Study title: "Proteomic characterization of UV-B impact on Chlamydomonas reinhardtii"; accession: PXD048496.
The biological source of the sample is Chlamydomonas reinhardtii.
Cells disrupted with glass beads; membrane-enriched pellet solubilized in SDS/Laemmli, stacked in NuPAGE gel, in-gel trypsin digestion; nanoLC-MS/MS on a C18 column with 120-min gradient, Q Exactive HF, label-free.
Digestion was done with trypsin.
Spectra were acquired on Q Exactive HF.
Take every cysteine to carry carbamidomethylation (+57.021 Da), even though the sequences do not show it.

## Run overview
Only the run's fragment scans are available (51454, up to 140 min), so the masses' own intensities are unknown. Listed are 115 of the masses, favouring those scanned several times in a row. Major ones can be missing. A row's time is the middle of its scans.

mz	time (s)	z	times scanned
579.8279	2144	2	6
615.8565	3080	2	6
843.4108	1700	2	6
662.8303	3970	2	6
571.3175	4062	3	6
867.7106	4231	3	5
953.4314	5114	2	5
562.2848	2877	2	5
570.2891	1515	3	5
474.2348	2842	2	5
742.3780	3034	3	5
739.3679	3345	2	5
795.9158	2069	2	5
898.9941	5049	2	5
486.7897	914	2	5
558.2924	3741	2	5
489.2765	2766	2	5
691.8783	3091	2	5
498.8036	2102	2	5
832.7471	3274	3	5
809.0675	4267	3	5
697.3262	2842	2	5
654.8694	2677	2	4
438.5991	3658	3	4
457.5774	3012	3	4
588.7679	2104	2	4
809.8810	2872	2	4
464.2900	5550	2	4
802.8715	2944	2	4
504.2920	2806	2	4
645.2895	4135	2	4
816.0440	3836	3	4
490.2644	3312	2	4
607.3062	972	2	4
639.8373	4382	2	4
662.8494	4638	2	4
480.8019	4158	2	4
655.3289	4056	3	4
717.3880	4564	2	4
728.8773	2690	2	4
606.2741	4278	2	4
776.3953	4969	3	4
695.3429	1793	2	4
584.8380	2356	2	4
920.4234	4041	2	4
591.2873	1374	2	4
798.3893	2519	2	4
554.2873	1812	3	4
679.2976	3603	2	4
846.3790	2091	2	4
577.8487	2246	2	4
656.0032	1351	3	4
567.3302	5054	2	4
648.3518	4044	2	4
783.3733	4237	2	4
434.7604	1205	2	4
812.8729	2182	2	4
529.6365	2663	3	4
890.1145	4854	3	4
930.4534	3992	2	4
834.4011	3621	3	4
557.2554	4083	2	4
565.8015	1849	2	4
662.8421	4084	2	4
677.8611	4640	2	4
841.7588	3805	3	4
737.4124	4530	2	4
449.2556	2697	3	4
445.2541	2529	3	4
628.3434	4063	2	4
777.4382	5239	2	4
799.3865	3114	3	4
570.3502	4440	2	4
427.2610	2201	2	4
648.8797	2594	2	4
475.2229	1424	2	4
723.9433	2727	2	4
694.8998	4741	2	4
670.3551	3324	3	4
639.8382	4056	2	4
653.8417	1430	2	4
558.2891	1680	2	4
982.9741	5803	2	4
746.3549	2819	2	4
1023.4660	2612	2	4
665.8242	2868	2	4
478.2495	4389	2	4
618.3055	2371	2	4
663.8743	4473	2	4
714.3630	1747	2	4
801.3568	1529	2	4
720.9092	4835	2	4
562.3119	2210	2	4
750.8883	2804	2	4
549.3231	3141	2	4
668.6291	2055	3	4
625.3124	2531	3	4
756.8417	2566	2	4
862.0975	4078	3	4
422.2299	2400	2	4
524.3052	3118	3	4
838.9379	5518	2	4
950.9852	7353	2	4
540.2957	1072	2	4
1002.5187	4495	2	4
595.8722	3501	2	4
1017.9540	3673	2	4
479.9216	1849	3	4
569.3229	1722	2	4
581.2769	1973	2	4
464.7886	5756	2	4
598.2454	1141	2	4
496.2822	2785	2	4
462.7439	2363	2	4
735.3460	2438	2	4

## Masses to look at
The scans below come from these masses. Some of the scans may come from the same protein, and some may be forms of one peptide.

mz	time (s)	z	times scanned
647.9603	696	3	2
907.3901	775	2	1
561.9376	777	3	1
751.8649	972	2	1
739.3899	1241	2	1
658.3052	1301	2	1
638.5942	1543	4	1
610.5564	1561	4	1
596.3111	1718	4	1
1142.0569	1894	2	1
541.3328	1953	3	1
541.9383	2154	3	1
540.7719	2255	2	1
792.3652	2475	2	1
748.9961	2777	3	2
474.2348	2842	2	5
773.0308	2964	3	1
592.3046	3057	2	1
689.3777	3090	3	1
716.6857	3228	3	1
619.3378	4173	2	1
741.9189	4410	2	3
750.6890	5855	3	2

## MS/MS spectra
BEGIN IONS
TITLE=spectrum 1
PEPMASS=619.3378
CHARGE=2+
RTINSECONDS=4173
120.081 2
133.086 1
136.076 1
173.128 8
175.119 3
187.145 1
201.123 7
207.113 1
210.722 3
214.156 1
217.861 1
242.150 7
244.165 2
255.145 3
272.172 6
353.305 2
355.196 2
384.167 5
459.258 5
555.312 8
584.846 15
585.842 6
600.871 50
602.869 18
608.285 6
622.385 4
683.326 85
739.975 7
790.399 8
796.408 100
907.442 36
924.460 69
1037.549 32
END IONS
Interpretation: none found

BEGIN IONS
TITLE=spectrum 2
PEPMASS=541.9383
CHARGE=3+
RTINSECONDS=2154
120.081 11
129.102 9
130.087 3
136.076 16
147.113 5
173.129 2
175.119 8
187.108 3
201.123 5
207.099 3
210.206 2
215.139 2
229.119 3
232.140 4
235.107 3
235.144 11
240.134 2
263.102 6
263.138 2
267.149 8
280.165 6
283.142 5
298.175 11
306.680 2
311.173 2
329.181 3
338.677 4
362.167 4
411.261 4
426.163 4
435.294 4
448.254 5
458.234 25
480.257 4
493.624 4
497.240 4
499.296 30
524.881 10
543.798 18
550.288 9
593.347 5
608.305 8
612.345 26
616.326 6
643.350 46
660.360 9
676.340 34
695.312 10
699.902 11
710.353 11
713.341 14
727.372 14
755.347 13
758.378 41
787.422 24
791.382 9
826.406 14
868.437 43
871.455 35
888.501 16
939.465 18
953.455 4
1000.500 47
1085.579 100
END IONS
Interpretation: VYFDVEIDGKPEGR - very strong, 99%
Source protein: Peptidyl-prolyl cis-trans isomerase (CHLRE_06g284900v5, A8J282)
Assigned peaks: 120.081 [immonium F] | 136.076 [immonium Y] | 175.119 [y1] | 232.140 [y2] | 235.144 [a2] | 263.138 [b2] | 362.167 [int. FDV] | 426.163 [int. YFD] | 458.234 [y4] | 550.288 [y10^2] | 643.350 [y6] | 758.378 [y7] | 871.455 [y8] | 1000.500 [y9]

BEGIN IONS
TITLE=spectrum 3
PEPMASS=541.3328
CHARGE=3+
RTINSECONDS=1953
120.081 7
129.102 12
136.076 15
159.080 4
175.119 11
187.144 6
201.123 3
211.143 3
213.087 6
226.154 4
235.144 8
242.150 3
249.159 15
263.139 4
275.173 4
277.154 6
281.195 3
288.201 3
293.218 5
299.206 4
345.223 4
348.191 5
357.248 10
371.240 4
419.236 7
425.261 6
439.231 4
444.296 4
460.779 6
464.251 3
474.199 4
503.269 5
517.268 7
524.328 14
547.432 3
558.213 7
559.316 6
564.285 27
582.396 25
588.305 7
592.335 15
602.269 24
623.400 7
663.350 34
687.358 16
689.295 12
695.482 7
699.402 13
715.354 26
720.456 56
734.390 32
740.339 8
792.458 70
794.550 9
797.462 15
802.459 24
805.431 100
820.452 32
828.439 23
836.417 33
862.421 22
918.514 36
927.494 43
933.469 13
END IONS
Interpretation: RPTSCLLVLPKPIK - strong, 90%
Source protein: H/ACA ribonucleoprotein complex subunit 2 (CHLRE_16g690500v5, A8JB67)
Assigned peaks: 129.102 [y1-H2O] | 357.248 [y3] | 582.396 [y5] | 602.269 [b5] | 687.358 [a6] | 695.482 [y6] | 715.354 [b6] | 794.550 [y7] | 828.439 [b7]
Probable second peptide in the scan: YLAAVFAGNR, 2+, precursor 541.29. Ions: 175.119 [y1] | 277.154 [b2] | 348.191 [b3] | 564.285 [y5] | 734.390 [y7] | 805.431 [y8] | 918.514 [y9]

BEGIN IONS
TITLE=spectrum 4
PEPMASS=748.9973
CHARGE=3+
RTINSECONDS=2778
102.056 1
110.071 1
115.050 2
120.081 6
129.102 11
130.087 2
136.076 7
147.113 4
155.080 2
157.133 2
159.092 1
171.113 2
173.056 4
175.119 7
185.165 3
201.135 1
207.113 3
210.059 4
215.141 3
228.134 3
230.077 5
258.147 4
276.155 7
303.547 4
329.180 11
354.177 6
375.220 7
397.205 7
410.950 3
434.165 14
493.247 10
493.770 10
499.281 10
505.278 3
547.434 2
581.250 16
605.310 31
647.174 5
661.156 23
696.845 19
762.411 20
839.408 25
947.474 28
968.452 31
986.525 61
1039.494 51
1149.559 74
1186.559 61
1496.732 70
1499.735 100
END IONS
Interpretation: GGDGDEAEAKEFAEAYTEVEK - very strong, 99%
Source protein: H/ACA ribonucleoprotein complex subunit 2 (CHLRE_16g690500v5, A8JB67)
Assigned peaks: 102.056 [immonium E] | 115.050 [b2] | 120.081 [immonium F] | 129.102 [y1-H2O] | 130.087 [y1-NH3] | 136.076 [immonium Y] | 147.113 [y1] | 230.077 [b3] | 258.147 [y2-H2O] | 276.155 [y2] | 329.180 [int. EAK] | 375.220 [y3] | 605.310 [y5] | 839.408 [y7] | 968.452 [y8] | 1039.494 [y9] | 1186.559 [y10] | 1496.732 [y13-H2O]

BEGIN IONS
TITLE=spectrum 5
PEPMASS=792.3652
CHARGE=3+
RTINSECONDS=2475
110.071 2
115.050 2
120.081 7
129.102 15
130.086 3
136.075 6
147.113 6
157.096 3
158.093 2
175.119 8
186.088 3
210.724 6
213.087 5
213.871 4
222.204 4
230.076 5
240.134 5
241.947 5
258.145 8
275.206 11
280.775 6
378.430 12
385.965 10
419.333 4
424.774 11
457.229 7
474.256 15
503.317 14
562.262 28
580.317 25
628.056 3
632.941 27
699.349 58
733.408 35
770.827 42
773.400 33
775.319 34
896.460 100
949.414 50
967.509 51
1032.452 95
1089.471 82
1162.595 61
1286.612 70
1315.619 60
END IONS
Interpretation: GGDGDEAEAKEFAEAYTEVEKK with an M+2 precursor - strong, 90%
Source protein: H/ACA ribonucleoprotein complex subunit 2 (CHLRE_16g690500v5, A8JB67)
Assigned peaks: 115.050 [b2] | 120.081 [immonium F] | 129.102 [y1-H2O] | 130.086 [y1-NH3] | 136.075 [immonium Y] | 147.113 [y1] | 230.076 [b3] | 275.206 [y2] | 503.317 [y4] | 733.408 [y6] | 896.460 [y7] | 967.509 [y8]

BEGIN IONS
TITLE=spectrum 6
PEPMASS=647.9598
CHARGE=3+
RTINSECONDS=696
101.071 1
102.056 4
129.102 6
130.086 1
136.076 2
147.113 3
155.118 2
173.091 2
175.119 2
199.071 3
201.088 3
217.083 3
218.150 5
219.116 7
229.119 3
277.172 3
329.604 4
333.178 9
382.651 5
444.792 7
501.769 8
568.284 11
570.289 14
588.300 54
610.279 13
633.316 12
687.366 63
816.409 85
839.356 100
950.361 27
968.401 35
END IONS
Interpretation: KSEATAVEASEGGDNYDAK - very strong, 99%
Source protein: H/ACA ribonucleoprotein complex subunit 2 (CHLRE_16g690500v5, A8JB67)
Assigned peaks: 102.056 [immonium E] | 129.102 [y1-H2O] | 130.086 [y1-NH3] | 136.076 [immonium Y] | 147.113 [y1] | 173.091 [b3^2] | 199.071 [int. SE-H2O] | 201.088 [int. EA] | 217.083 [int. SE] | 218.150 [y2] | 229.119 [int. VE] | 333.178 [y3] | 570.289 [b6-H2O] | 588.300 [b6] | 610.279 [y5] | 687.366 [b7] | 816.409 [b8] | 839.356 [y8] | 968.401 [y9]

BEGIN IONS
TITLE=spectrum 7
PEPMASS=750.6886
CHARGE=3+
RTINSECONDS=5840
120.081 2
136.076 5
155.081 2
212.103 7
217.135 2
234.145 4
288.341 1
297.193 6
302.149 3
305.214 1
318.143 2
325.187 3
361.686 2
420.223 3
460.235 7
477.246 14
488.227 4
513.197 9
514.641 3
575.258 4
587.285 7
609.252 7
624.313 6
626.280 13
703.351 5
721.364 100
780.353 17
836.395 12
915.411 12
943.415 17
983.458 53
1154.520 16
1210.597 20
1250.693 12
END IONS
Interpretation: LPDGNEPGYPGGIFDPFGWSK - very strong, 99%
Source protein: Chlorophyll a-b binding protein, chloroplastic (LhcI-1, Q75VZ0)
Assigned peaks: 120.081 [immonium F] | 136.076 [immonium Y] | 155.081 [int. PG] | 212.103 [int. PGG] | 234.145 [y2] | 302.149 [int. PFG] | 318.143 [int. PGY] | 325.187 [int. PGGI] | 420.223 [y3] | 477.246 [y4] | 488.227 [int. PFGW] | 513.197 [int. PDGNE] | 575.258 [int. PFGWS] | 587.285 [int. PGGIFD] | 609.252 [b6-NH3] | 624.313 [y5] | 626.280 [b6] | 703.351 [y6-H2O] | 721.364 [y6] | 780.353 [b8] | 836.395 [y7] | 943.415 [b9] | 983.458 [y8] | 1154.520 [b12] | 1210.597 [y11]

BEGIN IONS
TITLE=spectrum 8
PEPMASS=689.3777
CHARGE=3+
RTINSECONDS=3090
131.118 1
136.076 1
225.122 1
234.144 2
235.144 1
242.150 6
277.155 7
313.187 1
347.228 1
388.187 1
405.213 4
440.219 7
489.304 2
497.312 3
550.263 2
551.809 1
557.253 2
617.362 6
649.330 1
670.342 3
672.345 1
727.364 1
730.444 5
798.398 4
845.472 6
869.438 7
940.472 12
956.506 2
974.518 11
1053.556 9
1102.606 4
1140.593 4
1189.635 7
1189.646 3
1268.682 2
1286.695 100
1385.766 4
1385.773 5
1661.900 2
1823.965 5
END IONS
Interpretation: IQYIYVPSKEDLGAAALSK - very strong, 99%
Source protein: H/ACA ribonucleoprotein complex subunit 2 (CHLRE_16g690500v5, A8JB67)
Assigned peaks: 136.076 [immonium Y] | 225.122 [b2-NH3] | 234.144 [y2] | 242.150 [b2] | 277.155 [int. YI] | 313.187 [int. PSK] | 347.228 [y3] | 388.187 [b3-NH3] | 405.213 [b3] | 440.219 [int. YIY] | 489.304 [y5] | 551.809 [y11^2] | 557.253 [int. PSKED] | 617.362 [y7] | 670.342 [int. PSKEDL] | 730.444 [y8] | 845.472 [y9] | 956.506 [y10-H2O] | 974.518 [y10] | 1102.606 [y11] | 1189.646 [y12] | 1268.682 [y13-H2O] | 1286.695 [y13] | 1385.766 [y14] | 1661.900 [y16]

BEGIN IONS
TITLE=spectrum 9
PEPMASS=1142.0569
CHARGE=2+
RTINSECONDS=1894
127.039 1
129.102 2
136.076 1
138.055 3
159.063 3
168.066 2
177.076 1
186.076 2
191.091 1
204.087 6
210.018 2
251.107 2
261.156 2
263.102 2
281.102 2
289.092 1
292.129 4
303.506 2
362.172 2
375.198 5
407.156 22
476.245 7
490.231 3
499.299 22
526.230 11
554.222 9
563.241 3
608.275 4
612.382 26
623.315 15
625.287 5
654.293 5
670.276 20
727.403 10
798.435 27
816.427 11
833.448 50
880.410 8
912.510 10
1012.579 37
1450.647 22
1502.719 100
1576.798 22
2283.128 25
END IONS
Interpretation: YQDFVKPGSANQDPIFTNNK - strong, 90%
Source protein: Chlorophyll a-b binding protein, chloroplastic (LhcI-1, Q75VZ0)
Assigned peaks: 129.102 [y1-H2O] | 136.076 [immonium Y] | 261.156 [y2] | 263.102 [int. DF] | 292.129 [b2] | 362.172 [int. DFV] | 375.198 [y3] | 407.156 [b3] | 476.245 [y4] | 490.231 [int. QDFV] | 526.230 [a4] | 554.222 [b4] | 623.315 [y5] | 816.427 [y7-NH3] | 833.448 [y7] | 1450.647 [b13] | 1502.719 [y14]

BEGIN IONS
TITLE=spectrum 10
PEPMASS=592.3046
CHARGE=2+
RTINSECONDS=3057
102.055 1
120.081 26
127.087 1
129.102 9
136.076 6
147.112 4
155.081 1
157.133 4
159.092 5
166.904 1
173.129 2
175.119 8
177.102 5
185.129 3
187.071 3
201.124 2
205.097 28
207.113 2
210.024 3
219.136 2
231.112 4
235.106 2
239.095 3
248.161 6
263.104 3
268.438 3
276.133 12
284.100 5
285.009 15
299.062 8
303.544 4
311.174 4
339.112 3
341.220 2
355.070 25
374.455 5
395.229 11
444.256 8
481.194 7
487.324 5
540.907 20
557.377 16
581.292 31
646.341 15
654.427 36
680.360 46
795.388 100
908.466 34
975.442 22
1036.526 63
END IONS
Interpretation: FGALDVGEFTK - very strong, 99%
Source protein: Thioredoxin domain-containing protein (CHLRE_10g426400v5, A0A2K3D9J2)
Assigned peaks: 102.055 [immonium E] | 120.081 [immonium F] | 129.102 [y1-H2O] | 147.112 [y1] | 157.133 [int. AL-CO] | 177.102 [a2] | 185.129 [int. AL] | 187.071 [int. GE] | 205.097 [b2] | 248.161 [y2] | 276.133 [b3] | 395.229 [y3] | 581.292 [y5] | 680.360 [y6] | 795.388 [y7] | 908.466 [y8] | 1036.526 [y10]

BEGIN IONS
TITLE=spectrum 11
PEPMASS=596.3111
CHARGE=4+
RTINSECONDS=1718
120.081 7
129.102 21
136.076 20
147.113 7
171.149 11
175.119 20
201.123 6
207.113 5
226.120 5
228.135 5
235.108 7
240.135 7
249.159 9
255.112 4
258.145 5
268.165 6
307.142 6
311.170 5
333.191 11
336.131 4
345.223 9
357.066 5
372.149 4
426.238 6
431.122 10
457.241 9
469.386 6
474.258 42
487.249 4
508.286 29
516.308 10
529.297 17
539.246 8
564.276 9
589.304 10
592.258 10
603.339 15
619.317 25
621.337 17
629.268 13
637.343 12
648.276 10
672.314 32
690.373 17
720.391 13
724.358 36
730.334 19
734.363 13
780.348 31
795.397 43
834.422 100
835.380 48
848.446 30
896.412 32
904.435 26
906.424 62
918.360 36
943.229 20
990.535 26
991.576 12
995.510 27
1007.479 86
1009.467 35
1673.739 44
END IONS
Interpretation: VVEGM(ox)DVVYKVEAVGTSSGKPSK - strong, 90%
Source protein: Peptidyl-prolyl cis-trans isomerase (CHLRE_06g284900v5, A8J282)
Assigned peaks: 129.102 [y1-H2O] | 136.076 [immonium Y] | 147.113 [y1] | 171.149 [a2] | 474.258 [y10^2] | 516.308 [y5] | 603.339 [y6] | 629.268 [b6-H2O] | 690.373 [y7] | 848.446 [y9]

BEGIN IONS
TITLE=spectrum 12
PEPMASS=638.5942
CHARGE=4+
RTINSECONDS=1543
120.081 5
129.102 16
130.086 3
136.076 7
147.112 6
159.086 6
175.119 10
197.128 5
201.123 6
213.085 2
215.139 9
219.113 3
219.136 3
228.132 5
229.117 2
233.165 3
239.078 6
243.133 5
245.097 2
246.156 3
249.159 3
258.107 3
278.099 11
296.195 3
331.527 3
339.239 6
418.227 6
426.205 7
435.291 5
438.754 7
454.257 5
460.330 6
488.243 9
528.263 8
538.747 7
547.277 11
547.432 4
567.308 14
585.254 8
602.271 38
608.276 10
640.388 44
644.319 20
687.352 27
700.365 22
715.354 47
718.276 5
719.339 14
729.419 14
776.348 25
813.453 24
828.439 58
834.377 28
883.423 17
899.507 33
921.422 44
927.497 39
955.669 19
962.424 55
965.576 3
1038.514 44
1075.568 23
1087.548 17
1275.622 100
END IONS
Against scan 3, this peptide measures about 929.37 Da heavier. The peaks in common include that scan's b5, b6 and b7.
Interpretation: RPTSCLLVLPKPIKGGDGDEAEAK - strong, 90%
Source protein: H/ACA ribonucleoprotein complex subunit 2 (CHLRE_16g690500v5, A8JB67)
Assigned peaks: 129.102 [y1-H2O] | 130.086 [y1-NH3] | 147.112 [y1] | 201.123 [y2-NH3] | 339.239 [int. LPK] | 418.227 [y4] | 538.747 [y11^2] | 547.277 [y5] | 602.271 [b5] | 715.354 [b6] | 828.439 [b7] | 899.507 [a8] | 927.497 [b8]

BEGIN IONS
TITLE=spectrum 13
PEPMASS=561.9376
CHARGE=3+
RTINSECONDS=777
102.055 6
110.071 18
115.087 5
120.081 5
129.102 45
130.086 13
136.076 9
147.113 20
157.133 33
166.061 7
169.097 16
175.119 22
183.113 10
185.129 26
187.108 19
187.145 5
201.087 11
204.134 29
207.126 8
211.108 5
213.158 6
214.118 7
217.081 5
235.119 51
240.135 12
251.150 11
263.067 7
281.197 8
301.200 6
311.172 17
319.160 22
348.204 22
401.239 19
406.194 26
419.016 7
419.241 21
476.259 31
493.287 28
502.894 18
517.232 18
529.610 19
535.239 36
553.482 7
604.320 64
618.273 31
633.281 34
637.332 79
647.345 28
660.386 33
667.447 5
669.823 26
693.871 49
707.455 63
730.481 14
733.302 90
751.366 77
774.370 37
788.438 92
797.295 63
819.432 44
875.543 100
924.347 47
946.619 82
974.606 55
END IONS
Interpretation: LAPHIQQVDM(ox)ESN(deam)GK - very strong, 98%
Source protein: Glucose-6-phosphate isomerase (CHLRE_03g175400v5, A8IE23)
Assigned peaks: 102.055 [immonium E] | 110.071 [immonium H] | 129.102 [y1-H2O] | 130.086 [y1-NH3] | 147.113 [y1] | 157.133 [a2] | 185.129 [b2] | 187.108 [y2-NH3] | 204.134 [y2] | 319.160 [y3] | 348.204 [int. PHI] | 406.194 [y4] | 419.241 [b4] | 476.259 [int. PHIQ] | 517.232 [y5-H2O] | 535.239 [y5] | 604.320 [int. PHIQQ] | 618.273 [y6-CH4SO] | 633.281 [y11^2] | 660.386 [b6] | 733.302 [y7-CH4SO] | 788.438 [b7] | 797.295 [y7]

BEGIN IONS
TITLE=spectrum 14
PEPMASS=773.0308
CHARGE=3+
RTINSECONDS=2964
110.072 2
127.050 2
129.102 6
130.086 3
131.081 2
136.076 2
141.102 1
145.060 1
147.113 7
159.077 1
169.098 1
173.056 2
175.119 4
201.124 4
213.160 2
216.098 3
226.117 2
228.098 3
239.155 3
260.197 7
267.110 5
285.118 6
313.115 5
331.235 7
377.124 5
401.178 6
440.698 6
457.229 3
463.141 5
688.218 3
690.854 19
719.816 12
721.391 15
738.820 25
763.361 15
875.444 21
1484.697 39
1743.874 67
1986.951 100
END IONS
Interpretation: GDGTGGESIYGSRFPDENFALK - strong, 90%
Source protein: Peptidyl-prolyl cis-trans isomerase (CHLRE_06g284900v5, A8J282)
Assigned peaks: 129.102 [y1-H2O] | 130.086 [y1-NH3] | 131.081 [int. GT-CO] | 136.076 [immonium Y] | 145.060 [a2] | 147.113 [y1] | 159.077 [int. GT] | 173.056 [b2] | 201.124 [int. SI] | 216.098 [int. GTG] | 260.197 [y2] | 313.115 [b4-H2O] | 331.235 [y3] | 690.854 [y12^2] | 721.391 [y6] | 1743.874 [y15] | 1986.951 [y18]

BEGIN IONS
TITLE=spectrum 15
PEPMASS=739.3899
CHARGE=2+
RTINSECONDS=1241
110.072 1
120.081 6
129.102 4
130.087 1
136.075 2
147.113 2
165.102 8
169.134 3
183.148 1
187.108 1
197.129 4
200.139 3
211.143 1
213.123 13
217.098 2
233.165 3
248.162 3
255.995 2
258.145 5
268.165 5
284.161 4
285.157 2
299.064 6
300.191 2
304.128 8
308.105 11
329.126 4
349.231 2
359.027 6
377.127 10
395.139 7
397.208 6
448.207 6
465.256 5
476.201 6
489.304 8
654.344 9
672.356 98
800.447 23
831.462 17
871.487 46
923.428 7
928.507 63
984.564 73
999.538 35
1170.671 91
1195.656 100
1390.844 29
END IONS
Interpretation: FCSVIAKPLADEK - very strong, 99%
Source protein: H/ACA ribonucleoprotein complex subunit 2 (CHLRE_16g690500v5, A8JB67)
Assigned peaks: 120.081 [immonium F] | 129.102 [y1-H2O] | 130.087 [y1-NH3] | 147.113 [y1] | 183.148 [int. PL-CO] | 187.108 [int. SV] | 200.139 [int. AK] | 211.143 [int. PL] | 258.145 [y2-H2O] | 300.191 [int. SVI] | 308.105 [b2] | 377.127 [b3-H2O] | 395.139 [b3] | 397.208 [int. PLAD] | 476.201 [b4-H2O] | 654.344 [y6-H2O] | 672.356 [y6] | 800.447 [y7] | 871.487 [y8] | 984.564 [y9] | 999.538 [b9-NH3] | 1170.671 [y11]

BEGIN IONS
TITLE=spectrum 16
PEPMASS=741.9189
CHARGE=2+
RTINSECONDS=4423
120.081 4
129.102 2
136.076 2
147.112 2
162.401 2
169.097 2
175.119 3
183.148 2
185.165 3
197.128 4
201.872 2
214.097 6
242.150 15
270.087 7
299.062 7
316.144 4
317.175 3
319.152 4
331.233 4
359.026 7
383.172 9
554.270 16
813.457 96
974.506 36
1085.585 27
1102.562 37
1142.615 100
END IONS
Interpretation: GALVSELPAWQALK - strong, 90%
Source protein: Glucose-6-phosphate isomerase (CHLRE_03g175400v5, A8IE23)
Assigned peaks: 129.102 [y1-H2O] | 147.112 [y1] | 169.097 [int. PA] | 242.150 [b3] | 331.233 [y3] | 554.270 [int. PAWQA] | 813.457 [y7] | 1142.615 [y10]

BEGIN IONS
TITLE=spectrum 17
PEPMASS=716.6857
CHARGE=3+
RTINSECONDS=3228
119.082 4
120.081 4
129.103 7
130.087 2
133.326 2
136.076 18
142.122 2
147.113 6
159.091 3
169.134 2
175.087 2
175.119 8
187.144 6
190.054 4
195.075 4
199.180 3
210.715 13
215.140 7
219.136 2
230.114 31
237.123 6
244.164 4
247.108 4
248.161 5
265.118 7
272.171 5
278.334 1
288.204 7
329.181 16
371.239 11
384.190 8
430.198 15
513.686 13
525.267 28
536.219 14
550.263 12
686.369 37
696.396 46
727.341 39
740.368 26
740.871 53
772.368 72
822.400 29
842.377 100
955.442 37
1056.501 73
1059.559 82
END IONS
Interpretation: TQVLYPEGHDTFPIDM(ox)LR - weak, 50%
Source protein: Glucose-6-phosphate isomerase (CHLRE_03g175400v5, A8IE23), if the peptide is right
Assigned peaks: 120.081 [immonium F] | 136.076 [immonium Y] | 175.119 [y1] | 230.114 [b2] | 288.204 [y2] | 329.181 [b3] | 371.239 [y3-CH4SO] | 550.263 [y4] | 740.368 [y13-CH4SO^2] | 772.368 [y13^2]

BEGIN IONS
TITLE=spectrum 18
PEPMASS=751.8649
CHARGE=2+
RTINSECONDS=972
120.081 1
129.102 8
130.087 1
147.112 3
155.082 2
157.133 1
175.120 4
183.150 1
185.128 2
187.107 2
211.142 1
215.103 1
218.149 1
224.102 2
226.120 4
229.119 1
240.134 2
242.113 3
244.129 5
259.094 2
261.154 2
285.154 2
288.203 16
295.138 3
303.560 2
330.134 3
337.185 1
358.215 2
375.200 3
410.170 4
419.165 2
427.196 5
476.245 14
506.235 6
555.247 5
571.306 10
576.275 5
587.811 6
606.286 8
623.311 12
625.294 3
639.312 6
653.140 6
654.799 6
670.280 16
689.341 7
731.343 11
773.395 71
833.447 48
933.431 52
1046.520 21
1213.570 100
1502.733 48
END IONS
Compared with scan 9, the neutral mass is about 780.38 Da lighter. Recurring here: scan 9's y2, y3, y4, y5 and y7. Shifted by that mass: scan 9's b13 to 670.280 (b7 here).
Interpretation: PGSANQDPIFTNNK - very strong, 99%
Source protein: Chlorophyll a-b binding protein, chloroplastic (LhcI-1, Q75VZ0)
Assigned peaks: 120.081 [immonium F] | 129.102 [y1-H2O] | 130.087 [y1-NH3] | 147.112 [y1] | 155.082 [b2] | 224.102 [b3-H2O] | 242.113 [b3] | 244.129 [y2-NH3] | 261.154 [y2] | 295.138 [b4-H2O] | 358.215 [int. PIF] | 375.200 [y3] | 410.170 [b5-NH3] | 427.196 [b5] | 476.245 [y4] | 555.247 [b6] | 606.286 [y5-NH3] | 623.311 [y5] | 670.280 [b7] | 833.447 [y7]

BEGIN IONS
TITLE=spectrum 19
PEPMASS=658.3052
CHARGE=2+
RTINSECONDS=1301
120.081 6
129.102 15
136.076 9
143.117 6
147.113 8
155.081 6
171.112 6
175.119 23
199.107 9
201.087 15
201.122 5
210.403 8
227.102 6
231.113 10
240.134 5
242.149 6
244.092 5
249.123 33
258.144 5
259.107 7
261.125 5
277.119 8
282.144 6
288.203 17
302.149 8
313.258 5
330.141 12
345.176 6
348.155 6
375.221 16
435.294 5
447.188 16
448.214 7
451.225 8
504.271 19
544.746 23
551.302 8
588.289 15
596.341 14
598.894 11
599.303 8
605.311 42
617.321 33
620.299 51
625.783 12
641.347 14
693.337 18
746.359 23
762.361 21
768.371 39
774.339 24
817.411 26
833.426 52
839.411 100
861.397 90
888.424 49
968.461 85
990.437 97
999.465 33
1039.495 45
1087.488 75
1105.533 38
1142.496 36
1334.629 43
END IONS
Against scan 4, the neutral mass is about 929.37 Da lighter. Shared peaks include scan 4's y1, y3, y5, y7, y8 and y9.
Interpretation: EFAEAYTEVEK - very strong, 99%
Source protein: H/ACA ribonucleoprotein complex subunit 2 (CHLRE_16g690500v5, A8JB67)
Assigned peaks: 120.081 [immonium F] | 129.102 [y1-H2O] | 136.076 [immonium Y] | 147.113 [y1] | 249.123 [a2] | 258.144 [y2-H2O] | 259.107 [b2-H2O] | 277.119 [b2] | 330.141 [b3-H2O] | 348.155 [b3] | 375.221 [y3] | 504.271 [y4] | 588.289 [y5-NH3] | 605.311 [y5] | 768.371 [y6] | 839.411 [y7] | 968.461 [y8] | 1039.495 [y9]

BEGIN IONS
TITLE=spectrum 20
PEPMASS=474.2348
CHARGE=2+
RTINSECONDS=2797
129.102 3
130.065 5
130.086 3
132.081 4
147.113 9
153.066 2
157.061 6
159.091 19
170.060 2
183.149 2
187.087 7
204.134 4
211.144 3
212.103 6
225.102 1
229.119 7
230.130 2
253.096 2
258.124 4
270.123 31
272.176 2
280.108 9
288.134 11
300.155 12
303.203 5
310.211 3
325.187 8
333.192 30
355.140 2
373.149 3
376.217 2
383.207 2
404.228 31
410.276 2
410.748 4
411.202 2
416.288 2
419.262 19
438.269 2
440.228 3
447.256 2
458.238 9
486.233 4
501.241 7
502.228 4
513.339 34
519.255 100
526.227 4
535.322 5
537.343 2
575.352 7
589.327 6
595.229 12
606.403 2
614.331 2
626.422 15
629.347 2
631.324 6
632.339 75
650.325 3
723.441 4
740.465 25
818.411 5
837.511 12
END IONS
Interpretation: EWIDAWK - very strong, 99%
Source protein: Chlorophyll a-b binding protein, chloroplastic (LhcI-1, Q75VZ0)
Assigned peaks: 129.102 [y1-H2O] | 130.086 [y1-NH3] | 147.113 [y1] | 159.091 [immonium W] | 229.119 [int. ID] | 230.130 [int. AW-CO] | 258.124 [int. AW] | 288.134 [a2] | 300.155 [int. IDA] | 333.192 [y2] | 373.149 [int. DAW] | 404.228 [y3] | 411.202 [b3-H2O] | 486.233 [int. WIDA] | 501.241 [y4-H2O] | 502.228 [y4-NH3] | 519.255 [y4] | 526.227 [b4-H2O] | 614.331 [y5-H2O] | 632.339 [y5] | 818.411 [y6]

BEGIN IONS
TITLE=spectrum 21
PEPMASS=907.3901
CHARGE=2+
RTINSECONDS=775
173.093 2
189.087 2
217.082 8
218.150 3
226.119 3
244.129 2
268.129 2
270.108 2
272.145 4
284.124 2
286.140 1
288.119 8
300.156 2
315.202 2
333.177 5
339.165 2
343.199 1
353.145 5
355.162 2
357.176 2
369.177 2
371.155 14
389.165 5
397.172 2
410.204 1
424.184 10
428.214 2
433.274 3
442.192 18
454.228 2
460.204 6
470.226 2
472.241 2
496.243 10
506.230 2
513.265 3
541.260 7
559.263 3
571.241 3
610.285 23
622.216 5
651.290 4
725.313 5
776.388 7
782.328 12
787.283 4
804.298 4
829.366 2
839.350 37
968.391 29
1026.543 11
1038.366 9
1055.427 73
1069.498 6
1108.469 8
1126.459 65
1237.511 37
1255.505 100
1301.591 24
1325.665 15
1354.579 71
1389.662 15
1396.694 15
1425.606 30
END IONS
Compared with scan 6, this peptide measures about 128.09 Da lighter. The peaks in common include that scan's y2, y3, y5, y8 and y9. Moved by the same mass: that scan's b6 to 460.204 (b5 here), b7 to 559.263 (b6 here).
Interpretation: SEATAVEASEGGDNYDAK - very strong, 99%
Source protein: H/ACA ribonucleoprotein complex subunit 2 (CHLRE_16g690500v5, A8JB67)
Assigned peaks: 173.093 [int. AT] | 189.087 [a2] | 217.082 [b2] | 218.150 [y2] | 226.119 [int. ATA-H2O] | 244.129 [int. ATA] | 270.108 [b3-H2O] | 288.119 [b3] | 300.156 [int. AVE] | 333.177 [y3] | 343.199 [int. ATAV] | 371.155 [b4-H2O] | 389.165 [b4] | 442.192 [b5-H2O] | 460.204 [b5] | 496.243 [y4] | 541.260 [b6-H2O] | 559.263 [b6] | 610.285 [y5] | 725.313 [y6] | 782.328 [y7] | 839.350 [y8] | 968.391 [y9] | 1055.427 [y10] | 1108.469 [y11-H2O] | 1126.459 [y11] | 1237.511 [y12-H2O] | 1255.505 [y12] | 1354.579 [y13] | 1425.606 [y14]

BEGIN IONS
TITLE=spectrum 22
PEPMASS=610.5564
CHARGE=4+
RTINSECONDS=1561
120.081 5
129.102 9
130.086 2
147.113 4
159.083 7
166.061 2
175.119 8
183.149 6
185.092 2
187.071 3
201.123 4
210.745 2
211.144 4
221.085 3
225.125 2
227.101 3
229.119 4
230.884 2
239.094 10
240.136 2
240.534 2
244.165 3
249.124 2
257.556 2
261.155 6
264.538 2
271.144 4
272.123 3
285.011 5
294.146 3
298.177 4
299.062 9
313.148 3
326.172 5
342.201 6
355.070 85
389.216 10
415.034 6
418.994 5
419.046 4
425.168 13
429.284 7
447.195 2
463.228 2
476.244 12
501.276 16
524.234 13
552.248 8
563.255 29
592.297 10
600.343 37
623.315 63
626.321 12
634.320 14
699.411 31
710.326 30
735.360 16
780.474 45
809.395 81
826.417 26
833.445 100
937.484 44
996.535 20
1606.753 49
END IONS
Against scan 9, this peptide measures about 156.10 Da heavier. The peaks in common include scan 9's y2, y4, y5 and y7. Shifted by that mass: that scan's b3 to 563.255 (b4 here), b4 to 710.326 (b5 here), b13 to 1606.753 (b14 here).
Interpretation: RYQDFVKPGSANQDPIFTNNK - strong, 90%
Source protein: Chlorophyll a-b binding protein, chloroplastic (LhcI-1, Q75VZ0)
Assigned peaks: 120.081 [immonium F] | 129.102 [y1-H2O] | 130.086 [y1-NH3] | 147.113 [y1] | 183.149 [int. PI-CO] | 211.144 [int. PI] | 249.124 [int. FT] | 261.155 [y2] | 313.148 [int. PGSA] | 326.172 [int. DPI] | 476.244 [y4] | 563.255 [b4] | 623.315 [y5] | 626.321 [y17^3] | 710.326 [b5] | 809.395 [b6] | 833.445 [y7] | 937.484 [b7] | 1606.753 [b14]

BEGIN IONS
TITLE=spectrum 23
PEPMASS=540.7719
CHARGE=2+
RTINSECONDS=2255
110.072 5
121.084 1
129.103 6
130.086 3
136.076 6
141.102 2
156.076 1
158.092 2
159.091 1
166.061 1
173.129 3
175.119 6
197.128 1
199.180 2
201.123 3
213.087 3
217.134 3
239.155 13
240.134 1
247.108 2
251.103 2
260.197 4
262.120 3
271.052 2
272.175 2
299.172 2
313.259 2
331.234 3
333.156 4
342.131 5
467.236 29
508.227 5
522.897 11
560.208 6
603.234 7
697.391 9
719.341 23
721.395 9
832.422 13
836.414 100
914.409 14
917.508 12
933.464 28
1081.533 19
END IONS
Relative to scan 14, the neutral mass is about 1236.54 Da lighter. The peaks in common include that scan's y2, y3 and y6.
Interpretation: FPDENFALK - very strong, 99%
Source protein: Peptidyl-prolyl cis-trans isomerase (CHLRE_06g284900v5, A8J282)
Assigned peaks: 129.103 [y1-H2O] | 130.086 [y1-NH3] | 213.087 [int. PD] | 217.134 [a2] | 260.197 [y2] | 262.120 [int. NF] | 331.234 [y3] | 333.156 [int. NFA] | 342.131 [int. PDE] | 467.236 [y8^2] | 603.234 [b5] | 721.395 [y6] | 836.414 [y7] | 933.464 [y8]

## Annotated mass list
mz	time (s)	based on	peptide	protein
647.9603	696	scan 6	KSEATAVEASEGGDNYDAK	H/ACA ribonucleoprotein complex subunit 2 (A8JB67)
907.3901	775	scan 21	SEATAVEASEGGDNYDAK	H/ACA ribonucleoprotein complex subunit 2 (A8JB67)
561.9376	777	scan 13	LAPHIQQVDM(ox)ESN(deam)GK	Glucose-6-phosphate isomerase (A8IE23)
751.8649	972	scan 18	PGSANQDPIFTNNK	LhcI-1
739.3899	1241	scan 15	FCSVIAKPLADEK	H/ACA ribonucleoprotein complex subunit 2 (A8JB67)
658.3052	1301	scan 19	EFAEAYTEVEK	H/ACA ribonucleoprotein complex subunit 2 (A8JB67)
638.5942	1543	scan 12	RPTSCLLVLPKPIKGGDGDEAEAK	H/ACA ribonucleoprotein complex subunit 2 (A8JB67)
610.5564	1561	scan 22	RYQDFVKPGSANQDPIFTNNK	LhcI-1
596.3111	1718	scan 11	VVEGM(ox)DVVYKVEAVGTSSGKPSK	Peptidyl-prolyl cis-trans isomerase (A8J282)
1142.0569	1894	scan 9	YQDFVKPGSANQDPIFTNNK	LhcI-1
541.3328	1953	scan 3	RPTSCLLVLPKPIK	H/ACA ribonucleoprotein complex subunit 2 (A8JB67)
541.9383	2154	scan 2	VYFDVEIDGKPEGR	Peptidyl-prolyl cis-trans isomerase (A8J282)
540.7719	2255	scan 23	FPDENFALK	Peptidyl-prolyl cis-trans isomerase (A8J282)
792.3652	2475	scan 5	GGDGDEAEAKEFAEAYTEVEKK with an M+2 precursor	H/ACA ribonucleoprotein complex subunit 2 (A8JB67)
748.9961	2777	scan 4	GGDGDEAEAKEFAEAYTEVEK	H/ACA ribonucleoprotein complex subunit 2 (A8JB67)
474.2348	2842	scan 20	EWIDAWK	LhcI-1
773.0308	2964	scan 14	GDGTGGESIYGSRFPDENFALK	Peptidyl-prolyl cis-trans isomerase (A8J282)
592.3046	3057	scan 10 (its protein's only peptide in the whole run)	FGALDVGEFTK	Thioredoxin domain-containing protein (A0A2K3D9J2) (rests on one peptide)
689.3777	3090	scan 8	IQYIYVPSKEDLGAAALSK	H/ACA ribonucleoprotein complex subunit 2 (A8JB67)
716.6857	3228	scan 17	TQVLYPEGHDTFPIDM(ox)LR (uncertain)	Glucose-6-phosphate isomerase (A8IE23), if the peptide is right
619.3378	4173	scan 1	unassigned	-
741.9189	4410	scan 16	GALVSELPAWQALK	Glucose-6-phosphate isomerase (A8IE23)
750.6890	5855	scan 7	LPDGNEPGYPGGIFDPFGWSK	LhcI-1

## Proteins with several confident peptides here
- Scans 2, 11, 14 and 23: 4 peptides of Peptidyl-prolyl cis-trans isomerase (CHLRE_06g284900v5, A8J282). These scans cover residues 55-68, 126-147 and 188-210 of its 222 residues.
- Scans 3, 4, 5, 6, 8, 12, 15, 19 and 21: 9 peptides of H/ACA ribonucleoprotein complex subunit 2 (CHLRE_16g690500v5, A8JB67). These scans cover residues 6-24, 27-39 and 100-154 of its 162 residues.
- Scans 7, 9, 18, 20 and 22: 5 peptides of Chlorophyll a-b binding protein, chloroplastic (LhcI-1, Q75VZ0). These scans cover residues 40-46 and 164-205 of its 264 residues.
- Scans 13 and 16: 2 peptides of Glucose-6-phosphate isomerase (CHLRE_03g175400v5, A8IE23). These scans cover residues 72-85 and 418-432 of its 646 residues. Scan 17 may belong here too.